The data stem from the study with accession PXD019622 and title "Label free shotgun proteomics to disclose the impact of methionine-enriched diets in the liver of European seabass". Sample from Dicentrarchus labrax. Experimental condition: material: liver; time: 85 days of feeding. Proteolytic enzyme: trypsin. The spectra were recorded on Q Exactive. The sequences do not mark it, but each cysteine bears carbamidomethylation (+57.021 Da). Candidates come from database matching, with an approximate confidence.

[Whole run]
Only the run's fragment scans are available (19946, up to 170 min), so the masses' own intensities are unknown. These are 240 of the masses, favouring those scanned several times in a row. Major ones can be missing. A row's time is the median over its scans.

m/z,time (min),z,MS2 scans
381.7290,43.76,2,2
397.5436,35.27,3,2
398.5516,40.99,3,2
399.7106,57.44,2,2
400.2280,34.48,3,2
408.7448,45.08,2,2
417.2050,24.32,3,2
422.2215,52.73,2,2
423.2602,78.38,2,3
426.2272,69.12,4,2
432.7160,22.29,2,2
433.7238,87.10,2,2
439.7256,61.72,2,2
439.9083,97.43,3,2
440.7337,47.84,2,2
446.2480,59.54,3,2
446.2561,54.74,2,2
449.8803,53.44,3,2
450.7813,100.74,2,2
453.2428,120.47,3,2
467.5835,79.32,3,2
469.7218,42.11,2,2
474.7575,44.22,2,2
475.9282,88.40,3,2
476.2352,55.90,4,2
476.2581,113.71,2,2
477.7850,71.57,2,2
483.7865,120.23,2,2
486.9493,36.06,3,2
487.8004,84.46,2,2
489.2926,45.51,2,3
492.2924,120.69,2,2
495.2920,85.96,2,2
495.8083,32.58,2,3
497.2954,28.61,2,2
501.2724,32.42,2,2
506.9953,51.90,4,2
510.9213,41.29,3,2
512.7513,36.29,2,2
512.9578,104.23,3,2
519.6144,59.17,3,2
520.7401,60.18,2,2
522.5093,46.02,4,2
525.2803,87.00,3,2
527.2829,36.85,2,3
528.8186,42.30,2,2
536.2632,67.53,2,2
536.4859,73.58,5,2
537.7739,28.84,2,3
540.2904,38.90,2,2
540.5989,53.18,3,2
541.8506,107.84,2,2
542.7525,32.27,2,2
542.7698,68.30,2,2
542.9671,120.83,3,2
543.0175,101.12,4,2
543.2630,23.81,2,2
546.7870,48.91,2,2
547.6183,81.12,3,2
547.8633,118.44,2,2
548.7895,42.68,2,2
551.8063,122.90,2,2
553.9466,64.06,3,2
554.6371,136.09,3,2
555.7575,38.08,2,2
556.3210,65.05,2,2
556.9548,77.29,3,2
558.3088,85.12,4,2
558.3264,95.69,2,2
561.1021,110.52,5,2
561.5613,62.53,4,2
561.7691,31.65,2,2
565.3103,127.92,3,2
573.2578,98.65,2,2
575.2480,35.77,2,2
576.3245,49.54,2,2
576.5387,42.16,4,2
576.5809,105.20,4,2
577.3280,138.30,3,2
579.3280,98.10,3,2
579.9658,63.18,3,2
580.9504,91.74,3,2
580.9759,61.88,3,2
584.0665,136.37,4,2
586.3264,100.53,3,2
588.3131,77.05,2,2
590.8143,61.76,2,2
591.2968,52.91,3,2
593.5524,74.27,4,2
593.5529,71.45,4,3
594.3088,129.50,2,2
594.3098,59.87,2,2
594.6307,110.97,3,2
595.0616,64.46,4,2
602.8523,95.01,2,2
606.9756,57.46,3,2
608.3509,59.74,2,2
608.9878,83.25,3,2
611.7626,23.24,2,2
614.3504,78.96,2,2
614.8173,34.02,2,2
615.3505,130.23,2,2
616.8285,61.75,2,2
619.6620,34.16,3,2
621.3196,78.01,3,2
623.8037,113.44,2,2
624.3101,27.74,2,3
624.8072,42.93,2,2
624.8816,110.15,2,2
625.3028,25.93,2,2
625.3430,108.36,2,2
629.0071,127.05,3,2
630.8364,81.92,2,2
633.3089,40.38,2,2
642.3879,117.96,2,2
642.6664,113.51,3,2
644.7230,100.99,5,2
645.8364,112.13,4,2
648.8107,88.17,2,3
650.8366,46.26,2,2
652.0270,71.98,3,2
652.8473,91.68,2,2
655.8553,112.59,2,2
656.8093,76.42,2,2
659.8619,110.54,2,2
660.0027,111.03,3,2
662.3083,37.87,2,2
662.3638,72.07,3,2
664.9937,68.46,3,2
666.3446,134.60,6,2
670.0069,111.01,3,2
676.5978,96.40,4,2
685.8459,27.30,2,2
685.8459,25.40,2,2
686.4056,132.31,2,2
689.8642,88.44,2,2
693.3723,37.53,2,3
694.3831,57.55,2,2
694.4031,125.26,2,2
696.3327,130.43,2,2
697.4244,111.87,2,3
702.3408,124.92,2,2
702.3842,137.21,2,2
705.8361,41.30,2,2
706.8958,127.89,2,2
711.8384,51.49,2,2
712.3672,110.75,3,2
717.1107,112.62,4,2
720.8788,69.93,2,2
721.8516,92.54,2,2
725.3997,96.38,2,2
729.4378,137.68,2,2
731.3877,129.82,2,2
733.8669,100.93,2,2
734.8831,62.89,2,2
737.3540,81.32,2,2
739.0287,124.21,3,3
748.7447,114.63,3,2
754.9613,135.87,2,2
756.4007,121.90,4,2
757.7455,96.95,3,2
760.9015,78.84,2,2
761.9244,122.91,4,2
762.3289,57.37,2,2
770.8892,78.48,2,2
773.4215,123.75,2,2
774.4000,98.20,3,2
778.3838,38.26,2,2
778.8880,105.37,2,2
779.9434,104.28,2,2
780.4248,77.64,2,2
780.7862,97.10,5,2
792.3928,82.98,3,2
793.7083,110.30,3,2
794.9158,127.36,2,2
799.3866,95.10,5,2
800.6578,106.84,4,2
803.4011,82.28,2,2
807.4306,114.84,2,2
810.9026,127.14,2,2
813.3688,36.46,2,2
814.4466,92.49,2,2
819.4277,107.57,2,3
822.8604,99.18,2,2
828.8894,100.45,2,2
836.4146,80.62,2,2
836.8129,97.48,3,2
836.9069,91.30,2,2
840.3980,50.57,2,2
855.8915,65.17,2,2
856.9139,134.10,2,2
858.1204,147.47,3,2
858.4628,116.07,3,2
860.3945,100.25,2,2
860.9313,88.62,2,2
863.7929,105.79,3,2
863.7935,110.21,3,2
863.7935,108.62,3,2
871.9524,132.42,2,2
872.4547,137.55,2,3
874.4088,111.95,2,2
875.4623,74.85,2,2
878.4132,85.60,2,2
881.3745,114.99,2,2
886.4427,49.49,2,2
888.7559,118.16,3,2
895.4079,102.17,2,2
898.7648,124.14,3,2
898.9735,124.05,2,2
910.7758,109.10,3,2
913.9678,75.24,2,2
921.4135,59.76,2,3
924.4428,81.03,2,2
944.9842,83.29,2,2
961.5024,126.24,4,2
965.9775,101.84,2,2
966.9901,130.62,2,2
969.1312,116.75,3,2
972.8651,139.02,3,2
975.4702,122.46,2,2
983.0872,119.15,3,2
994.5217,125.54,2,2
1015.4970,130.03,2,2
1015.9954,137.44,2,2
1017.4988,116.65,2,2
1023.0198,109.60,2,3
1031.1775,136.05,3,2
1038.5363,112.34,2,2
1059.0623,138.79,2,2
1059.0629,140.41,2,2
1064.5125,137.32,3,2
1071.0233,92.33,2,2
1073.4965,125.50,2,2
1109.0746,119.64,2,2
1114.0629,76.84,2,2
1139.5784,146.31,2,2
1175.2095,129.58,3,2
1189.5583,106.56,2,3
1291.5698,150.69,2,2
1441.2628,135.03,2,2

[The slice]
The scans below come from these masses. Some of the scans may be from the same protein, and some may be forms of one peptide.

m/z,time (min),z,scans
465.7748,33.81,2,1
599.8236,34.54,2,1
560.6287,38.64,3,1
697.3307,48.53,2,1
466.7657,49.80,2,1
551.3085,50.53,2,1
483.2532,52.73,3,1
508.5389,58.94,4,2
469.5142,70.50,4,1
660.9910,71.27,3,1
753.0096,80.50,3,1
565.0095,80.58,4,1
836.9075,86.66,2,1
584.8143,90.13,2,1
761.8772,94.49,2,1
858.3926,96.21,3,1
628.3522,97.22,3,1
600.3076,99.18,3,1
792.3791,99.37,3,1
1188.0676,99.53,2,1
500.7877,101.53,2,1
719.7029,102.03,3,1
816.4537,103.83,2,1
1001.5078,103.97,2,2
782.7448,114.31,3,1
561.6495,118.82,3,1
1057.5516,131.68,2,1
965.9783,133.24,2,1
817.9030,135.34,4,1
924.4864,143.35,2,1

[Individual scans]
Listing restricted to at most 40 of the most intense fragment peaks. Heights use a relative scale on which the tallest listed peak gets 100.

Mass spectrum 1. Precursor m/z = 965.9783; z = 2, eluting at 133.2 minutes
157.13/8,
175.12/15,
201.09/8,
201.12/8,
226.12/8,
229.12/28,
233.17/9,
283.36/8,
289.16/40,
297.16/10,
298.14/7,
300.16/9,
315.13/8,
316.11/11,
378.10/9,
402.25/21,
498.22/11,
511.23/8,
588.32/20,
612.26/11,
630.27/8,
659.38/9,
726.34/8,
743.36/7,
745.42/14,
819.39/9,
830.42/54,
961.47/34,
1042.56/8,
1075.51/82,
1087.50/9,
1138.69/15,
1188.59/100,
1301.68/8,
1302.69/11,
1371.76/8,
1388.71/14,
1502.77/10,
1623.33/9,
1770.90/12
Top hit: LDAENSIINMGGQWLGGR
Estimated probability: 99%
Interpreted peaks: {"175.12": "y1", "201.09": "int(AE)", "201.12": "a2", "229.12": "b2", "289.16": "y3", "300.16": "b3", "315.13": "int(AEN)", "316.11": "int(DAE)", "402.25": "y4", "588.32": "y5", "612.26": "b6-H2O", "630.27": "b6", "726.34": "b7-NH3", "743.36": "b7", "830.42": "y8", "961.47": "y9", "1075.51": "y10", "1188.59": "y11", "1301.68": "y12", "1302.69": "y12 13C", "1388.71": "y13"}

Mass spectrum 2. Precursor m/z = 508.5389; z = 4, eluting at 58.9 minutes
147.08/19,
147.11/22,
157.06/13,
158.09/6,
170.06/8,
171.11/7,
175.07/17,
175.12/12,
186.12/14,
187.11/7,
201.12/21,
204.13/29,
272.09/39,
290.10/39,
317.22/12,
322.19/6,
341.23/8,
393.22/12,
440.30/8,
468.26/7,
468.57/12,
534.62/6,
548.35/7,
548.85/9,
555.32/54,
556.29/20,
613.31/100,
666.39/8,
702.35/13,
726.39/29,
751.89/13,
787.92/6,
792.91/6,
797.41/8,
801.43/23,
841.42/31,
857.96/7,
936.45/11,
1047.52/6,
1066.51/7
Top hit: RLAVDHEDVRPDVVILGK
Estimated probability: 99%
Interpreted peaks: {"147.11": "y1", "186.12": "y2-H2O", "187.11": "y2-NH3", "204.13": "y2", "317.22": "y3", "341.23": "b3", "440.30": "b4", "468.26": "int(DVRP)", "468.57": "b12^3", "534.62": "b14^3", "548.35": "y10^2", "548.85": "y10^2 13C", "555.32": "b5", "702.35": "b12^2", "751.89": "b13^2", "792.91": "b14-NH3^2", "801.43": "b14^2", "857.96": "b15^2", "936.45": "b8"}

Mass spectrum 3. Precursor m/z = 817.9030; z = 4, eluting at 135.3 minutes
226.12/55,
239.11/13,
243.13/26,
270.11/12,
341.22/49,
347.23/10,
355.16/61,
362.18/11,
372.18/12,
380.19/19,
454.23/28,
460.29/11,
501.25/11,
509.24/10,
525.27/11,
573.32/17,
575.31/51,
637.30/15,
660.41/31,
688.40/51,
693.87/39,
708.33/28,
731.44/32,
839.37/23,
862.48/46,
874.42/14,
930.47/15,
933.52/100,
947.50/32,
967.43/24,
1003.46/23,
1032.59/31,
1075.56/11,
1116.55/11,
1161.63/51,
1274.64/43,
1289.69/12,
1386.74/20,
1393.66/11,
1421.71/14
Top hit: ELHEQAMQFGQLLTHLDTTQQMINNSLK
Estimated probability: 90%
Interpreted peaks: {"243.13": "b2", "347.23": "y3", "362.18": "b3-H2O", "380.19": "b3", "501.25": "int(QQMI)", "509.24": "b4", "575.31": "y5", "637.30": "b5", "688.40": "y6", "708.33": "b6", "839.37": "b7", "930.47": "y8-NH3", "947.50": "y8", "967.43": "b8", "1075.56": "y9"}

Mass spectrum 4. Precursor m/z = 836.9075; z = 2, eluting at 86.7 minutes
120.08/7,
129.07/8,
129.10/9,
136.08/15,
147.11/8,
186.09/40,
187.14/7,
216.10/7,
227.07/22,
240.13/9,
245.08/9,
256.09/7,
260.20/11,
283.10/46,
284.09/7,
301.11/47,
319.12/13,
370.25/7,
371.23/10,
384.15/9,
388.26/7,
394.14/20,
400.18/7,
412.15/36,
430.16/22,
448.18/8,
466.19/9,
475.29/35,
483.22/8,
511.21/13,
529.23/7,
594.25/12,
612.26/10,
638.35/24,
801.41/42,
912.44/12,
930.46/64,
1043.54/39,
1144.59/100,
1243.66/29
Top hit: unassigned

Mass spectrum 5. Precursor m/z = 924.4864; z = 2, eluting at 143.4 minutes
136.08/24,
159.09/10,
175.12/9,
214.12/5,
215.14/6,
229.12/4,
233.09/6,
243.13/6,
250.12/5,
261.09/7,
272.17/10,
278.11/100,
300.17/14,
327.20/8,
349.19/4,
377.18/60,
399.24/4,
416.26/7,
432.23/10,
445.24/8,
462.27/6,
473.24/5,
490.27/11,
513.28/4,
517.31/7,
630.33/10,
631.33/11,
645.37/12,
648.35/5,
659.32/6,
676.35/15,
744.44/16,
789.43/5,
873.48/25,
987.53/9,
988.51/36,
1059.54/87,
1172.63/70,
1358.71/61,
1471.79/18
Top hit: YNVLWIADEVQTGLAR
Estimated probability: 99%
Interpreted peaks: {"136.08": "imm. Y", "159.09": "imm. W", "175.12": "y1", "214.12": "int(NV)", "229.12": "int(EV)", "250.12": "a2", "261.09": "b2-NH3", "272.17": "int(LW-CO)", "278.11": "b2", "300.17": "int(LW)", "327.20": "int(NVL)", "349.19": "a3", "377.18": "b3", "399.24": "y4-NH3", "416.26": "y4", "462.27": "a4", "473.24": "b4-NH3", "490.27": "b4", "513.28": "int(NVLW)", "517.31": "y5", "645.37": "y6", "648.35": "a5", "659.32": "b5-NH3", "676.35": "b5", "744.44": "y7", "789.43": "b6", "873.48": "y8", "988.51": "y9", "1059.54": "y10", "1172.63": "y11", "1358.71": "y12", "1471.79": "y13"}

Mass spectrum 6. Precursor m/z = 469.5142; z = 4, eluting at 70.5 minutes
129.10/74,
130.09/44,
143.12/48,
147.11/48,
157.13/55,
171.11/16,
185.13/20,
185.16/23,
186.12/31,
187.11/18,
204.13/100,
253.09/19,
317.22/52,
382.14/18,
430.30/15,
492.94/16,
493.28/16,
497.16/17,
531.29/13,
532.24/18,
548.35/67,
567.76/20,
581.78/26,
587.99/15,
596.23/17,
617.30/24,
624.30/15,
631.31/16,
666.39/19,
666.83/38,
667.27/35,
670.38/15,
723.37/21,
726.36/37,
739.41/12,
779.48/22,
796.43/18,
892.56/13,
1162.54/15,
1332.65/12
Relative to scan 2, this peptide measures about 156.10 Da lighter. Recurring here: that scan's y1, y2, y3 and y10^2. Moved by the same mass, divided by the ion's charge: that scan's b3 to 185.13 (b2 here), b12^2 to 624.30 (b11^2 here), b14^2 to 723.37 (b13^2 here).
Top hit: LAVDHEDVRPDVVILGK
Estimated probability: 99%
Interpreted peaks: {"129.10": "y1-H2O", "130.09": "y1-NH3", "143.12": "int(AV-CO)", "147.11": "y1", "157.13": "a2", "171.11": "int(AV)", "185.13": "b2", "186.12": "y2-H2O", "187.11": "y2-NH3", "204.13": "y2", "253.09": "int(DH)", "317.22": "y3", "382.14": "int(DHE)", "430.30": "y4", "492.94": "y13^3", "493.28": "y13^3 13C", "497.16": "int(DHED)", "531.29": "y14^3", "548.35": "y10^2", "587.99": "y16^3", "624.30": "b11^2", "670.38": "y12^2", "723.37": "b13^2", "796.43": "y14^2"}

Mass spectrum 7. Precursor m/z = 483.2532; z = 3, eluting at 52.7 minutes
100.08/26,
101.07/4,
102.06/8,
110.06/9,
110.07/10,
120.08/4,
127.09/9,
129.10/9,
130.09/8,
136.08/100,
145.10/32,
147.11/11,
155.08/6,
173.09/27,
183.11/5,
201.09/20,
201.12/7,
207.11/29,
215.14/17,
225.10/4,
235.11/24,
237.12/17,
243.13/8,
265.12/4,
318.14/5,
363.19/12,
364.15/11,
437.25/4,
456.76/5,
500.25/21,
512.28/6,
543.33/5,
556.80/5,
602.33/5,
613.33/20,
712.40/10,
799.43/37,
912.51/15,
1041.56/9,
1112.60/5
Top hit: ATYAELSVLHSEK
Estimated probability: 99%
Interpreted peaks: {"102.06": "imm. E", "110.07": "imm. H", "129.10": "y1-H2O", "130.09": "y1-NH3", "136.08": "imm. Y", "145.10": "a2", "147.11": "y1", "155.08": "b2-H2O", "173.09": "b2", "183.11": "int(LS-H2O)", "201.09": "int(AE)", "201.12": "int(LS)", "207.11": "int(YA-CO)", "215.14": "int(EL-CO)", "225.10": "int(HS)", "235.11": "int(YA)", "237.12": "int(TY-CO)", "243.13": "int(EL)", "265.12": "int(TY)", "318.14": "b3-H2O", "363.19": "y3", "364.15": "int(YAE)", "437.25": "int(SVLH)", "456.76": "y8^2", "500.25": "y4", "512.28": "y9-H2O^2", "556.80": "y10^2", "613.33": "y5", "712.40": "y6", "799.43": "y7", "912.51": "y8", "1041.56": "y9", "1112.60": "y10"}

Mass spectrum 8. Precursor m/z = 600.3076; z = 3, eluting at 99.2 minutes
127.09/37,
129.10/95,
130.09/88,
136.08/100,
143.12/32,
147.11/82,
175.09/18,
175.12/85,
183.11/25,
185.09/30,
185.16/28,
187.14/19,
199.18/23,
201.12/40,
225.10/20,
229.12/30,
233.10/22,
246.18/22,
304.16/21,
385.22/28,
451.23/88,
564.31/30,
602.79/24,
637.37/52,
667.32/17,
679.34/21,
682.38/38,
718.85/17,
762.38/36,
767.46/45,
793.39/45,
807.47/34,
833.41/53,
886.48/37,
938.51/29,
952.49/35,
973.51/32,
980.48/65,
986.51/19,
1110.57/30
Top hit: RIDFTEAFHSFTTVK
Estimated probability: 99%
Interpreted peaks: {"127.09": "b2-NH3^2", "129.10": "y1-H2O", "130.09": "y1-NH3", "147.11": "y1", "246.18": "y2", "385.22": "b3", "602.79": "b10^2", "667.32": "b11-H2O^2", "682.38": "y6", "762.38": "b6", "833.41": "b7", "952.49": "a8", "980.48": "b8"}

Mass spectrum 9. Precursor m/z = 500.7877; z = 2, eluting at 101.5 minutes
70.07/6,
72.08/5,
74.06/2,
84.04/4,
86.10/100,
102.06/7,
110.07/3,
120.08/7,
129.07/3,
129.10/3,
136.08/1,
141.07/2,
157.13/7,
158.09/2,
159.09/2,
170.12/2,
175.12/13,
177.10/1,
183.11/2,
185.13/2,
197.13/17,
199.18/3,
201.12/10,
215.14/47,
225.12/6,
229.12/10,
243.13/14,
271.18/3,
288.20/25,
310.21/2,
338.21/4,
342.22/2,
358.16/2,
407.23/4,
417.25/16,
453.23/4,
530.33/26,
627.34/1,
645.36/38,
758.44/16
Top hit: ELLDLELR
Estimated probability: 99%
Interpreted peaks: {"84.04": "imm. E-H2O", "86.10": "imm. L/I", "102.06": "a1", "158.09": "y1-NH3", "175.12": "y1", "201.12": "int(LD-CO)", "215.14": "a2", "225.12": "b2-H2O", "229.12": "int(LD)", "243.13": "b2", "271.18": "y2-NH3", "288.20": "y2", "338.21": "b3-H2O", "358.16": "int(DLE)", "417.25": "y3", "453.23": "b4-H2O", "530.33": "y4", "627.34": "y5-H2O", "645.36": "y5", "758.44": "y6"}

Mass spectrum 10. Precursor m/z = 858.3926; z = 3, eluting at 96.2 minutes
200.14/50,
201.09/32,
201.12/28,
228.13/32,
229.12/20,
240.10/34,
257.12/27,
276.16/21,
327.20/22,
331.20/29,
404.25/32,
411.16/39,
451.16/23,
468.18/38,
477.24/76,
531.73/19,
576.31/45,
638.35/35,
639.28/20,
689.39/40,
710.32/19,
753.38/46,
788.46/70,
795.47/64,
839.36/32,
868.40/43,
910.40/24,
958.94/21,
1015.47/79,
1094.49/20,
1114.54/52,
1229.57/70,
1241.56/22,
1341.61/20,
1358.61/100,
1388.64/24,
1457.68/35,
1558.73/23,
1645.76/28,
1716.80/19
Top hit: QQNGGATAEASTVEDVFDDAYKEK
Estimated probability: 99%
Interpreted peaks: {"201.09": "int(AE)", "201.12": "int(TV)", "229.12": "int(VE)", "240.10": "b2-NH3", "257.12": "b2", "276.16": "y2", "404.25": "y3", "411.16": "b4-NH3", "468.18": "b5-NH3", "638.35": "y5", "639.28": "b7-H2O", "710.32": "b8-H2O", "753.38": "y6", "839.36": "b9-H2O", "868.40": "y7", "910.40": "b10-H2O", "958.94": "y17^2", "1015.47": "y8", "1114.54": "y9", "1229.57": "y10", "1358.61": "y11", "1457.68": "y12", "1645.76": "y14", "1716.80": "y15"}

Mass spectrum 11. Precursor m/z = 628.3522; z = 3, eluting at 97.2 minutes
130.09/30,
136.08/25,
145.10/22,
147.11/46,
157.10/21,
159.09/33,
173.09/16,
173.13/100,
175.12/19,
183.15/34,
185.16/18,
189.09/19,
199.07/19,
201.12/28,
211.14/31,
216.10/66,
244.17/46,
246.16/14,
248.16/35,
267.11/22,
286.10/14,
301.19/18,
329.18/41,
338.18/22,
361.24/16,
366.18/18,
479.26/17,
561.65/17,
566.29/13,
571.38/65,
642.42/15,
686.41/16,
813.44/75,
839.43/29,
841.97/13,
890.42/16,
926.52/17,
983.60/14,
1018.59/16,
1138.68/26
Top hit: TVHEVLWGFKDPLLTK
Estimated probability: 99%
Interpreted peaks: {"130.09": "y1-NH3", "147.11": "y1", "159.09": "imm. W", "173.13": "a2", "201.12": "b2", "248.16": "y2", "338.18": "b3", "361.24": "y3", "366.18": "int(VHE)", "479.26": "int(HEVL)", "561.65": "y14^3", "566.29": "b5", "571.38": "y5", "686.41": "y6", "841.97": "y14^2", "1018.59": "y9"}

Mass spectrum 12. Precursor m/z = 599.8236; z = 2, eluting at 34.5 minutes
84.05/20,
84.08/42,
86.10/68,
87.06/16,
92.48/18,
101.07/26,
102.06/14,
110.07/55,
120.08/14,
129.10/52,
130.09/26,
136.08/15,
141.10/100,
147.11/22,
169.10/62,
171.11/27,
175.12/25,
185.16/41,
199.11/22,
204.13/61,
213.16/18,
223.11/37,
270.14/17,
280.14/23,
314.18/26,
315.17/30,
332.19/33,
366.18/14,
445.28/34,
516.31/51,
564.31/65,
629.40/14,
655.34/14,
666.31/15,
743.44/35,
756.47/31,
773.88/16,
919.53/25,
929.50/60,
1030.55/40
Top hit: APTGENLALQGK
Estimated probability: 99%
Interpreted peaks: {"84.05": "imm. E-H2O", "84.08": "imm. K-NH3", "86.10": "imm. L/I", "87.06": "imm. N", "101.07": "imm. Q", "102.06": "imm. E", "129.10": "y1-H2O", "130.09": "y1-NH3", "141.10": "a2", "147.11": "y1", "169.10": "b2", "171.11": "int(PT-CO)", "199.11": "int(PT)", "204.13": "y2", "270.14": "b3", "314.18": "y3-H2O", "315.17": "y3-NH3", "332.19": "y3", "445.28": "y4", "516.31": "y5", "564.31": "y11^2", "629.40": "y6", "666.31": "b7-NH3", "743.44": "y7", "929.50": "y9", "1030.55": "y10"}

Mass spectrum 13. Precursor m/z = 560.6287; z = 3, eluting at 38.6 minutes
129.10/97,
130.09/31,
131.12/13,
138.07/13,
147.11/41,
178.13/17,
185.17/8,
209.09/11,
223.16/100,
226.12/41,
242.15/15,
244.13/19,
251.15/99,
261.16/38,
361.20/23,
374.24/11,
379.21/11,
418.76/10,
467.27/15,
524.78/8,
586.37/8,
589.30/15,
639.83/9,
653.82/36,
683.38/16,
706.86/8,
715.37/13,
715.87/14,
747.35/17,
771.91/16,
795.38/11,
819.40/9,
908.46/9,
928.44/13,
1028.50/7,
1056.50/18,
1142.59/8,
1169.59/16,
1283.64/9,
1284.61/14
Top hit: none found

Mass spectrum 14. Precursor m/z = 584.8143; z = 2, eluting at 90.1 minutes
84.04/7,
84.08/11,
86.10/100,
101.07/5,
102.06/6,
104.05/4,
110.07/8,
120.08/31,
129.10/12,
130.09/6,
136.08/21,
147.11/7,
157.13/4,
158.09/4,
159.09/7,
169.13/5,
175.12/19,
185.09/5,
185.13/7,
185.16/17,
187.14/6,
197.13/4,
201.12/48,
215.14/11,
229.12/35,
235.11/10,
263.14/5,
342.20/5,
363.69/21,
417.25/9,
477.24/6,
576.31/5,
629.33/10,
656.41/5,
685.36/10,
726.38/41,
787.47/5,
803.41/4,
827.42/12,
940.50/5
Top hit: DILTPPDLER
Estimated probability: 99%
Interpreted peaks: {"84.04": "imm. E-H2O", "86.10": "imm. L/I", "102.06": "imm. E", "158.09": "y1-NH3", "175.12": "y1", "187.14": "int(LT-CO)", "197.13": "int(LT-H2O)", "201.12": "a2", "215.14": "int(LT)", "229.12": "b2", "342.20": "b3", "363.69": "y6^2", "417.25": "y3", "629.33": "y5", "726.38": "y6", "827.42": "y7", "940.50": "y8"}

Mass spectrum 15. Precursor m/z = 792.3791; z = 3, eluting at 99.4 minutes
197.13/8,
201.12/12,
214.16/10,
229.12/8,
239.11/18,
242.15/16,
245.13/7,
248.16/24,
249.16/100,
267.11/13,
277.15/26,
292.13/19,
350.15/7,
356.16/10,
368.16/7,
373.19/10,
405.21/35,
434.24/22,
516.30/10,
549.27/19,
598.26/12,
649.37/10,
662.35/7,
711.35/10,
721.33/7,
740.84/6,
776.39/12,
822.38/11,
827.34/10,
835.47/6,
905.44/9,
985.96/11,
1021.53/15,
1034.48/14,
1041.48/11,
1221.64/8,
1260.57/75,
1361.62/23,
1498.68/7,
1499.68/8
Top hit: LYQLMVEHTPEEENLDWTK
Estimated probability: 99%
Interpreted peaks: {"201.12": "int(VE-CO)", "214.16": "int(QL-CO)", "229.12": "int(VE)", "239.11": "int(HT)", "242.15": "int(QL)", "245.13": "int(LM)", "248.16": "y2", "249.16": "a2", "267.11": "int(EH)", "277.15": "b2", "292.13": "int(YQ)", "350.15": "int(EHT-H2O)", "368.16": "int(EHT)", "373.19": "int(QLM)", "405.21": "b3", "434.24": "y3", "549.27": "y4", "662.35": "y5", "740.84": "y12-H2O^2", "776.39": "y6", "905.44": "y7", "985.96": "y16^2", "1034.48": "y8", "1041.48": "y17-NH3^2", "1260.57": "y10", "1361.62": "y11", "1498.68": "y12", "1499.68": "y12 13C"}

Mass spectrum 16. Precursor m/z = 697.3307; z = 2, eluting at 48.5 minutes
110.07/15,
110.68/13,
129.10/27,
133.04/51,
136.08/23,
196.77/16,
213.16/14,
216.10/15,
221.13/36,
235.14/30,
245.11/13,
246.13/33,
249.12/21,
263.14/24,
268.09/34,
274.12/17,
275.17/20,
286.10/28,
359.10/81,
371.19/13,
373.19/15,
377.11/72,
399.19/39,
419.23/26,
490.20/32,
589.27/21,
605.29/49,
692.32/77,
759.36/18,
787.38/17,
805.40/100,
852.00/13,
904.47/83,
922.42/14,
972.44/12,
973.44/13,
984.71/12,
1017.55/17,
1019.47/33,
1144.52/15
Top hit: DTCIVISGESGAGK
Estimated probability: 90%
Interpreted peaks: {"129.10": "y1-H2O", "133.04": "imm. C(cam)", "213.16": "int(IV)", "216.10": "int(SGA)", "246.13": "int(CI-CO)", "274.12": "int(CI)", "275.17": "y3", "359.10": "b3-H2O", "373.19": "int(CIV)", "377.11": "b3", "419.23": "y5", "490.20": "b4", "589.27": "b5", "605.29": "y7", "692.32": "y8", "805.40": "y9", "904.47": "y10", "1017.55": "y11"}

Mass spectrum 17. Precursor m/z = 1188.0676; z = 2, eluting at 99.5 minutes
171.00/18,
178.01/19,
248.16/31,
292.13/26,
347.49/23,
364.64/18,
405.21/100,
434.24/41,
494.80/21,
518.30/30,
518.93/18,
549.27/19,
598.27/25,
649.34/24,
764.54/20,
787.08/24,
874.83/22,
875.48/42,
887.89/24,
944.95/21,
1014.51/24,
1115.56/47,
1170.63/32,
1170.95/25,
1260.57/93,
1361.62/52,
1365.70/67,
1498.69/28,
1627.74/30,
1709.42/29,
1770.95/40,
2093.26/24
The same neutral mass as scan 15, in a different charge state and at about the same time. Shared peaks include scan 15's b3, y2, y3, y4, y10, y11 and y12.
Top hit: LYQLMVEHTPEEENLDWTK
Estimated probability: 99%
Interpreted peaks: {"248.16": "y2", "292.13": "int(YQ)", "405.21": "b3", "434.24": "y3", "518.30": "b4", "549.27": "y4", "649.34": "b5", "1014.51": "b8", "1115.56": "b9", "1260.57": "y10", "1361.62": "y11", "1498.69": "y12", "1627.74": "y13"}

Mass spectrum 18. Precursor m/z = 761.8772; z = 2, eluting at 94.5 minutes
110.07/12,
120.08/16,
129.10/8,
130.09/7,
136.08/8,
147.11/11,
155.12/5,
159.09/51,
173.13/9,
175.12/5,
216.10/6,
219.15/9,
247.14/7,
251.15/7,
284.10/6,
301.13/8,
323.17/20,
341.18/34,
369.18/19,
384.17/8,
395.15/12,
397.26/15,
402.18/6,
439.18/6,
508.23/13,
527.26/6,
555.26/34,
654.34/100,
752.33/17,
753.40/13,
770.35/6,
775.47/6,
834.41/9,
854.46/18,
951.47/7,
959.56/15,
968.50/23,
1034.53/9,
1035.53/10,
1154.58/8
Top hit: (-17.03)-QGSIWNTVPCHLK
Estimated probability: 99%
Interpreted peaks: {"110.07": "imm. H", "129.10": "y1-H2O", "130.09": "y1-NH3", "147.11": "y1", "159.09": "imm. W", "216.10": "int(NT)", "251.15": "int(HL)", "301.13": "int(WN)", "341.18": "a4", "369.18": "b4", "384.17": "int(WNT-H2O)", "395.15": "int(PCH)", "397.26": "y3", "402.18": "int(WNT)", "508.23": "int(PCHL)", "527.26": "a5", "555.26": "b5", "654.34": "y5", "752.33": "b7-H2O", "753.40": "y6", "770.35": "b7", "854.46": "y7", "951.47": "y8-NH3", "968.50": "y8", "1154.58": "y9"}

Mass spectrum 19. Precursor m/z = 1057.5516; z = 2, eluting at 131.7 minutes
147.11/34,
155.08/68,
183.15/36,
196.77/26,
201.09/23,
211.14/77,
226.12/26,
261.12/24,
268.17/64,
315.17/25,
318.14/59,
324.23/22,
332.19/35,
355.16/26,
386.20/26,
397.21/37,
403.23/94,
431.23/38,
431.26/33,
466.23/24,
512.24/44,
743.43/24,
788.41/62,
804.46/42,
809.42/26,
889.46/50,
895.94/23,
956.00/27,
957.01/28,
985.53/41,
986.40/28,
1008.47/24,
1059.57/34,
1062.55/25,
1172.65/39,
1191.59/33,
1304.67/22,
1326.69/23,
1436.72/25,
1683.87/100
Top hit: YPGLPGLEDLGITPSTVEQK
Estimated probability: 90%
Interpreted peaks: {"147.11": "y1", "261.12": "b2", "268.17": "int(PGL)", "318.14": "b3", "386.20": "y3-H2O", "397.21": "int(PGLE)", "403.23": "a4", "431.23": "b4", "512.24": "int(PGLED)", "788.41": "y7", "809.42": "b8-H2O", "889.46": "y8", "985.53": "y9-NH3", "1059.57": "y10", "1172.65": "y11", "1326.69": "b13", "1683.87": "y16"}

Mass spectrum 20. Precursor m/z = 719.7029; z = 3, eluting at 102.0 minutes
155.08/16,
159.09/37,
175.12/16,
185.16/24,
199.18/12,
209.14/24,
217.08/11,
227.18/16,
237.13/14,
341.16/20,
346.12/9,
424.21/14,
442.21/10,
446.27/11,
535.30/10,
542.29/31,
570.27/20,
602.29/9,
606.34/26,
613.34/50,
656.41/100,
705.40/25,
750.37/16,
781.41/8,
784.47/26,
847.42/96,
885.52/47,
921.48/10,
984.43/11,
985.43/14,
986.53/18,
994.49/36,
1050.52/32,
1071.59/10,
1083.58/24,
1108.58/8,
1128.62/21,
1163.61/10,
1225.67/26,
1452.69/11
Top hit: HVLGGAAVSEEIFPGFHFSR
Estimated probability: 99%
Interpreted peaks: {"175.12": "y1", "209.14": "a2", "237.13": "b2", "346.12": "int(SEE)", "424.21": "y7^2", "535.30": "b6", "606.34": "b7", "705.40": "b8", "750.37": "y6", "847.42": "y7", "921.48": "b10", "994.49": "y8", "1050.52": "b11", "1163.61": "b12", "1452.69": "y12"}
Likely also present: LVPGWTQPITIGR, 2+, precursor 719.41. Ions: y4 446.27, y6 656.41, y7 784.47, y8 885.52, y9 1071.59, y10 1128.62, y11 1225.67

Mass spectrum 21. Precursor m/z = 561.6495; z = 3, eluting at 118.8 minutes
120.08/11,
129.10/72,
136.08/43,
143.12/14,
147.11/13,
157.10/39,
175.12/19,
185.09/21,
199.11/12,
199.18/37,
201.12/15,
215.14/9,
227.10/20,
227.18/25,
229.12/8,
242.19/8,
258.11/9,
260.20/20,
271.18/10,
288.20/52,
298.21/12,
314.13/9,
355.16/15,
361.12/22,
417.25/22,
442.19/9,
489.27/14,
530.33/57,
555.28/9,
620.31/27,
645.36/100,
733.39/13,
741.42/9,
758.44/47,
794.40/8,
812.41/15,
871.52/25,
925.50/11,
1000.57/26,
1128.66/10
Against scan 9, this peptide measures about 682.37 Da heavier. The peaks in common include scan 9's y1, y2, y3, y4, y5 and y6. Shifted by that mass: scan 9's b2 to 925.50 (b8 here).
Top hit: SPEQLKELLDLELR
Estimated probability: 99%
Interpreted peaks: {"157.10": "a2", "175.12": "y1", "185.09": "b2", "199.11": "int(PE-CO)", "199.18": "int(LL-CO)", "201.12": "int(LD-CO)", "227.10": "int(PE)", "227.18": "int(LL)", "229.12": "int(LD)", "242.19": "int(LK)", "258.11": "int(EQ)", "271.18": "y2-NH3", "288.20": "y2", "314.13": "b3", "355.16": "int(PEQ)", "417.25": "y3", "442.19": "b4", "530.33": "y4", "555.28": "b5", "645.36": "y5", "741.42": "y6-NH3", "758.44": "y6", "794.40": "b7-H2O", "812.41": "b7", "871.52": "y7", "925.50": "b8", "1000.57": "y8", "1128.66": "y9"}

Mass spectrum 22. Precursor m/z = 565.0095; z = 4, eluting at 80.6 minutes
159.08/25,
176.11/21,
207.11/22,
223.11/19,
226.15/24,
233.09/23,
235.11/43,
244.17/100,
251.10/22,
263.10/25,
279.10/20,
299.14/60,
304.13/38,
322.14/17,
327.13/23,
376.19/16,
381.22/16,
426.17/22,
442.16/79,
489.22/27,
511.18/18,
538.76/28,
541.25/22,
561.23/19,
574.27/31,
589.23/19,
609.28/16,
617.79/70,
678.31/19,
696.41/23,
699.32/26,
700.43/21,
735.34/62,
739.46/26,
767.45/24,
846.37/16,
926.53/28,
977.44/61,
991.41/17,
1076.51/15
Top hit: YYDFLSAYSAVNQGHCHPK
Estimated probability: 99%
Interpreted peaks: {"159.08": "int(SA)", "207.11": "int(AY-CO)", "223.11": "int(YS-CO)", "226.15": "y2-H2O", "233.09": "int(YS-H2O)", "235.11": "int(AY)", "244.17": "y2", "251.10": "int(YS)", "263.10": "int(DF)", "279.10": "int(YD)", "299.14": "a2", "304.13": "int(SAY-H2O)", "322.14": "int(SAY)", "327.13": "b2", "376.19": "int(DFL)", "381.22": "y3", "426.17": "int(YDF)", "442.16": "b3", "489.22": "y8^2", "538.76": "y9^2", "541.25": "y4", "561.23": "a4", "574.27": "y10^2", "589.23": "b4", "609.28": "y11-NH3^2", "617.79": "y11^2", "678.31": "y5", "699.32": "y12^2", "735.34": "y6", "846.37": "y7-NH3", "977.44": "y8", "1076.51": "y9"}

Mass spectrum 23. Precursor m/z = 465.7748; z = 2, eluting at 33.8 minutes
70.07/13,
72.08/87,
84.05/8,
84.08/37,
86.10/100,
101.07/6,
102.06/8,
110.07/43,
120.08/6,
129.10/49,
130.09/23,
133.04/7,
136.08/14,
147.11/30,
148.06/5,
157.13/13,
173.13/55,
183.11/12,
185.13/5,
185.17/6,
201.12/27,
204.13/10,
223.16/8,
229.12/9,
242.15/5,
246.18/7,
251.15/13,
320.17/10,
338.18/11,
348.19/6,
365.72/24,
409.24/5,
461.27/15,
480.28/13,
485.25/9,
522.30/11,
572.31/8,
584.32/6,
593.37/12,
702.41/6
Top hit: SIHLAYVK
Estimated probability: 99%
Interpreted peaks: {"72.08": "imm. V", "84.08": "imm. K-NH3", "86.10": "imm. L/I", "110.07": "imm. H", "129.10": "y1-H2O", "130.09": "y1-NH3", "136.08": "imm. Y", "147.11": "y1", "157.13": "int(LA-CO)", "173.13": "a2", "183.11": "b2-H2O", "185.13": "int(LA)", "201.12": "b2", "223.16": "int(IH-CO)", "246.18": "y2", "251.15": "int(IH)", "320.17": "b3-H2O", "338.18": "b3", "348.19": "int(LAY)", "365.72": "y6^2", "409.24": "y3", "480.28": "y4", "485.25": "int(HLAY)", "522.30": "b5", "593.37": "y5"}

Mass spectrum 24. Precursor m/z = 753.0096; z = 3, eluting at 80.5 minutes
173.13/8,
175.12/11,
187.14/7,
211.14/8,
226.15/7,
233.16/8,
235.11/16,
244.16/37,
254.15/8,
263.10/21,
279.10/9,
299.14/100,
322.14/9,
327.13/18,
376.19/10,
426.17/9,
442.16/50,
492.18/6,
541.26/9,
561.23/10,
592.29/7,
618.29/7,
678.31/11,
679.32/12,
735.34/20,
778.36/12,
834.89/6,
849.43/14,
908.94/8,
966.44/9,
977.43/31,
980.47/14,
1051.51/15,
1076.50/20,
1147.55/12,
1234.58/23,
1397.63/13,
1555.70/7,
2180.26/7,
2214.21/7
Same neutral mass as scan 22, at another charge and at about the same time. Shared peaks include scan 22's b2, b3, y2, y4, y5, y6, y8 and y9.
Top hit: YYDFLSAYSAVNQGHCHPK
Estimated probability: 99%
Interpreted peaks: {"226.15": "y2-H2O", "235.11": "int(AY)", "244.16": "y2", "263.10": "int(DF)", "279.10": "int(YD)", "299.14": "a2", "322.14": "int(SAY)", "327.13": "b2", "376.19": "int(DFL)", "426.17": "int(YDF)", "442.16": "b3", "492.18": "int(GHCH)", "541.26": "y4", "678.31": "y5", "735.34": "y6", "778.36": "y14^2", "834.89": "y15^2", "977.43": "y8", "1076.50": "y9", "1147.55": "y10", "1234.58": "y11", "1397.63": "y12", "1555.70": "y14"}

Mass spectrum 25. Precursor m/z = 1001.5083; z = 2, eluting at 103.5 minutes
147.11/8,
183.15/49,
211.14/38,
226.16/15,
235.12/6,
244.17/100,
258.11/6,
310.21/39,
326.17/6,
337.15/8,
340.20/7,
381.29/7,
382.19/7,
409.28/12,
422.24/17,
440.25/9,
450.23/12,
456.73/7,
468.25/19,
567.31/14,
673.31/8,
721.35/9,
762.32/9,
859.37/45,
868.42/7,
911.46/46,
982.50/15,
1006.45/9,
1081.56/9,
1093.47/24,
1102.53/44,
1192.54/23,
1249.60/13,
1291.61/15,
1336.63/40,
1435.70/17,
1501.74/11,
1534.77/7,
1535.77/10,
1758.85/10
Top hit: EGAPIVVSFPHFYQADPK
Estimated probability: 99%
Interpreted peaks: {"147.11": "y1", "183.15": "int(PI-CO)", "211.14": "int(PI)", "226.16": "y2-H2O", "235.12": "int(PH)", "244.17": "y2", "258.11": "b3", "310.21": "int(PIV)", "337.15": "b4-H2O", "382.19": "int(FPH)", "409.28": "int(PIVV)", "440.25": "a5", "450.23": "b5-H2O", "468.25": "b5", "567.31": "b6", "673.31": "int(PHFYQ)", "721.35": "y6", "868.42": "y7", "1102.53": "y9", "1249.60": "y10", "1336.63": "y11", "1435.70": "y12", "1534.77": "y13", "1535.77": "y13 13C", "1758.85": "b16"}

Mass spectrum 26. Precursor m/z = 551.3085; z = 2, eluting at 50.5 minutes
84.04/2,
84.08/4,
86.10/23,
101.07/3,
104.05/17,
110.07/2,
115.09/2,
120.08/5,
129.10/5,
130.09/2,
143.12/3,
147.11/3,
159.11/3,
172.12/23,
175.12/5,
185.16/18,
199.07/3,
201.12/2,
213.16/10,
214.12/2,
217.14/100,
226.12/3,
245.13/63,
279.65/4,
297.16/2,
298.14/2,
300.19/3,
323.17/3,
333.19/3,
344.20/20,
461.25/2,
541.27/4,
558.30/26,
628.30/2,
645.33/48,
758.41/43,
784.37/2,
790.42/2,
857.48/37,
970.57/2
Top hit: MIVISPQASR
Estimated probability: 99%
Interpreted peaks: {"84.04": "imm. Q-NH3", "86.10": "imm. L/I", "101.07": "imm. Q", "104.05": "imm. M", "175.12": "y1", "185.16": "int(IV-CO)", "201.12": "int(IS)", "213.16": "int(IV)", "217.14": "a2", "226.12": "int(PQ)", "245.13": "b2", "279.65": "y5^2", "297.16": "int(PQA)", "300.19": "int(VIS)", "323.17": "y6^2", "333.19": "y3", "344.20": "b3", "461.25": "y4", "541.27": "y5-NH3", "558.30": "y5", "628.30": "y6-NH3", "645.33": "y6", "758.41": "y7", "857.48": "y8", "970.57": "y9"}

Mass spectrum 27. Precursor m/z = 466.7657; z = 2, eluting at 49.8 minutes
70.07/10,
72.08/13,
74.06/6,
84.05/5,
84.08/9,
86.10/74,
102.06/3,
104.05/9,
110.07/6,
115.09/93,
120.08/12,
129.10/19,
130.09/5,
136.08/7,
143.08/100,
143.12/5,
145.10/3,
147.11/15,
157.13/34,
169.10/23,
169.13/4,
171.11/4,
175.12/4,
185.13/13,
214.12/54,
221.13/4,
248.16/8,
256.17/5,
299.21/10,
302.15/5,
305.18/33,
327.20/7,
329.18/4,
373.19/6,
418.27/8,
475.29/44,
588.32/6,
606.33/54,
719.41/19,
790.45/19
Top hit: AAALMGIGTK
Estimated probability: 99%
Interpreted peaks: {"74.06": "imm. T", "84.08": "imm. K-NH3", "86.10": "imm. L/I", "104.05": "imm. M", "115.09": "a2", "129.10": "y1-H2O", "130.09": "y1-NH3", "143.08": "b2", "143.12": "int(GI-CO)", "147.11": "y1", "157.13": "int(AL-CO)", "171.11": "int(GI)", "185.13": "int(AL)", "214.12": "b3", "248.16": "y2", "256.17": "int(AAL)", "299.21": "a4", "302.15": "int(LMG)", "305.18": "y3", "327.20": "b4", "329.18": "int(GIGT)", "373.19": "int(ALMG)", "418.27": "y4", "475.29": "y5", "588.32": "y6-H2O", "606.33": "y6", "719.41": "y7", "790.45": "y8"}

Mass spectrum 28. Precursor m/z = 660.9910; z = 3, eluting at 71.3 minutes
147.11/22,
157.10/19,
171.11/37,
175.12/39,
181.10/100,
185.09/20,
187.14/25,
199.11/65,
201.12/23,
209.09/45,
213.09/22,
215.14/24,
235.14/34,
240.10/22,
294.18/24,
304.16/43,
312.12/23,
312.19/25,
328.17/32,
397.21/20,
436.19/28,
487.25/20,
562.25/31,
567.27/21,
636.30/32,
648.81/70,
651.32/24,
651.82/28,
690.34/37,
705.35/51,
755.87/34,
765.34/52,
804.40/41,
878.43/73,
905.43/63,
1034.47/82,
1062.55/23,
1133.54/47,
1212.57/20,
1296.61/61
Top hit: EPFPTIYVESQKEEER
Estimated probability: 99%
Interpreted peaks: {"175.12": "y1", "187.14": "int(TI-CO)", "199.11": "a2", "209.09": "b2-H2O", "215.14": "int(TI)", "294.18": "int(PTI-H2O)", "304.16": "y2", "312.19": "int(PTI)", "562.25": "y4", "567.27": "y9^2", "648.81": "y10^2", "690.34": "y5", "705.35": "y11^2", "755.87": "y12^2", "804.40": "y13^2", "905.43": "y7", "1034.47": "y8", "1133.54": "y9", "1296.61": "y10"}

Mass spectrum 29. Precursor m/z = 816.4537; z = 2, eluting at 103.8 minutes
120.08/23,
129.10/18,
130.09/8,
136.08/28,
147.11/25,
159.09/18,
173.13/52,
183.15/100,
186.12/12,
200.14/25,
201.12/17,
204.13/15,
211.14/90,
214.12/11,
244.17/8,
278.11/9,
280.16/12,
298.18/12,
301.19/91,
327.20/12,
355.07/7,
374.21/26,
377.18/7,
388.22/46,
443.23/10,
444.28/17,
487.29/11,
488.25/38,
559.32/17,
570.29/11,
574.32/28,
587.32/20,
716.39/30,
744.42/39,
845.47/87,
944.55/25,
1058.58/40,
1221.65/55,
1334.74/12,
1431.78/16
Top hit: SIPLYNVTGLSVSPGK
Estimated probability: 99%
Interpreted peaks: {"129.10": "y1-H2O", "130.09": "y1-NH3", "136.08": "imm. Y", "147.11": "y1", "173.13": "a2", "183.15": "int(IP-CO)", "186.12": "y2-H2O", "201.12": "b2", "204.13": "y2", "211.14": "int(IP)", "214.12": "int(NV)", "278.11": "int(YN)", "280.16": "b3-H2O", "298.18": "b3", "301.19": "y3", "374.21": "int(PLY)", "377.18": "int(YNV)", "388.22": "y4", "487.29": "y5", "488.25": "int(PLYN)", "574.32": "b5", "587.32": "int(PLYNV)", "716.39": "y14^2", "744.42": "y8", "845.47": "y9", "944.55": "y10", "1058.58": "b10", "1221.65": "y12", "1334.74": "y13", "1431.78": "y14"}

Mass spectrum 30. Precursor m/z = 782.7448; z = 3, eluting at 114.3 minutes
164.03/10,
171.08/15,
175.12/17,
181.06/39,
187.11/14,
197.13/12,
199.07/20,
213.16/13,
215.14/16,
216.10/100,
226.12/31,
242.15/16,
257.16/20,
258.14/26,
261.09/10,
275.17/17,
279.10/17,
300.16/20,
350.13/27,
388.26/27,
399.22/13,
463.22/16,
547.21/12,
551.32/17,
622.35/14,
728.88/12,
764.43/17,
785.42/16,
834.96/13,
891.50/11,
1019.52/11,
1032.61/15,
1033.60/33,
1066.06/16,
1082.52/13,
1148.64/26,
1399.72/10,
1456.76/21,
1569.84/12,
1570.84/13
Top hit: SQYDALVIGGGHN(+0.98)GLVAAAYLQK
Estimated probability: 98%
Interpreted peaks: {"199.07": "b2-NH3", "213.16": "int(LV)", "216.10": "b2", "242.15": "int(LQ)", "257.16": "y2-H2O", "258.14": "y2-NH3", "275.17": "y2", "279.10": "int(YD)", "300.16": "int(DAL)", "350.13": "int(YDA)", "388.26": "y3", "399.22": "int(DALV)", "463.22": "int(YDAL)", "547.21": "b5-H2O", "551.32": "y4", "622.35": "y5", "728.88": "y15^2", "764.43": "y7", "785.42": "y16^2", "834.96": "y17^2", "891.50": "y18^2", "1033.60": "y10", "1066.06": "y21^2", "1148.64": "y11", "1456.76": "y15", "1569.84": "y16", "1570.84": "y16 13C"}

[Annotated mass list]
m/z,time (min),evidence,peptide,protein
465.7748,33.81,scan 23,SIHLAYVK,scarb2a
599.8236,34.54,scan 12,APTGENLALQGK,Fucose binding lectin (B5AXH0)
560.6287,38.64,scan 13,not assigned,-
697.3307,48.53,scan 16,DTCIVISGESGAGK,Unconventional myosin-Id (A0A8P4KMM1)
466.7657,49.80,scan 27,AAALMGIGTK,Glutamate decarboxylase-like protein 1 (A0A8C4ERH6)
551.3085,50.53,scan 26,MIVISPQASR,Glutamate decarboxylase-like protein 1 (A0A8C4ERH6)
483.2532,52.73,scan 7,ATYAELSVLHSEK,Hemoglobin beta embryonic-2 (A0A1L6V011) (or a close relative)
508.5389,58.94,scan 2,RLAVDHEDVRPDVVILGK,oat
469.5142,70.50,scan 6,LAVDHEDVRPDVVILGK,oat
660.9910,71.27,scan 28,EPFPTIYVESQKEEER,nars1
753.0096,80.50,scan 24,YYDFLSAYSAVNQGHCHPK,oat
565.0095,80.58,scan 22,YYDFLSAYSAVNQGHCHPK,oat
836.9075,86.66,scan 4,not assigned,-
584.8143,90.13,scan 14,DILTPPDLER,pyroxd2
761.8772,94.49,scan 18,(-17.03)-QGSIWNTVPCHLK,lman2
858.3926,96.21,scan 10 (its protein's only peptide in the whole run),QQNGGATAEASTVEDVFDDAYKEK,scd (rests on one peptide)
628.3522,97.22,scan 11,TVHEVLWGFKDPLLTK,scarb2a
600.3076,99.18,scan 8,RIDFTEAFHSFTTVK,scarb2a
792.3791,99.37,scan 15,LYQLMVEHTPEEENLDWTK,lman2
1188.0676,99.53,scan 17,LYQLMVEHTPEEENLDWTK,lman2
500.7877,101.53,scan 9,ELLDLELR,Glutamate decarboxylase-like protein 1 (A0A8C4ERH6)
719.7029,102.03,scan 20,HVLGGAAVSEEIFPGFHFSR,pyroxd2
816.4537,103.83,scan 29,SIPLYNVTGLSVSPGK,Unconventional myosin-Id (A0A8P4KMM1)
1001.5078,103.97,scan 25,EGAPIVVSFPHFYQADPK,scarb2a
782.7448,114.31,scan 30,SQYDALVIGGGHN(+0.98)GLVAAAYLQK,pyroxd2
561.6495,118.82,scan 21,SPEQLKELLDLELR,Glutamate decarboxylase-like protein 1 (A0A8C4ERH6)
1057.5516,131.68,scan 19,YPGLPGLEDLGITPSTVEQK,ndufa9a
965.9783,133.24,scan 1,LDAENSIINMGGQWLGGR,a variant or close relative of Cytotoxic granule associated RNA binding protein TIA1 (A0A8C4E7I9)
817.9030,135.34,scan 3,ELHEQAMQFGQLLTHLDTTQQMINNSLK,DCTN2
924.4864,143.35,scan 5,YNVLWIADEVQTGLAR,oat

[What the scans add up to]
- Scans 2, 5, 6, 22 and 24: 4 peptides of Ornithine aminotransferase (oat, A0A8C4DZL8). These scans cover residues 83-101, 261-276 and 280-297 of its 444 residues.
- Scans 8, 11, 23 and 25: 4 peptides of Lysosome membrane protein 2 (scarb2a, A0A8C4DEG6). These scans cover residues 176-191, 280-287, 338-355 and 476-490 of its 530 residues.
- Scans 9, 21, 26 and 27: 4 peptides of Glutamate decarboxylase-like protein 1 (LOC127367357, A0A8C4ERH6). These scans cover residues 51-64, 201-210 and 471-480 of its 497 residues.
- Scans 14, 20 and 30: 3 peptides of Pyridine nucleotide-disulfide oxidoreductase domain-containing protein 2 (pyroxd2, A0A8C4GTB2). These scans cover residues 32-54, 66-85 and 499-508 of its 578 residues.
- Scans 15, 17 and 18: 2 peptides of L-type lectin-like domain-containing protein (lman2, A0A8P4GA98). These scans cover residues 88-100 and 264-282 of its 347 residues.
- Scans 16 and 29: 2 peptides of Unconventional myosin-Id (A0A8P4KMM1). These scans cover residues 83-96 and 884-899 of its 992 residues.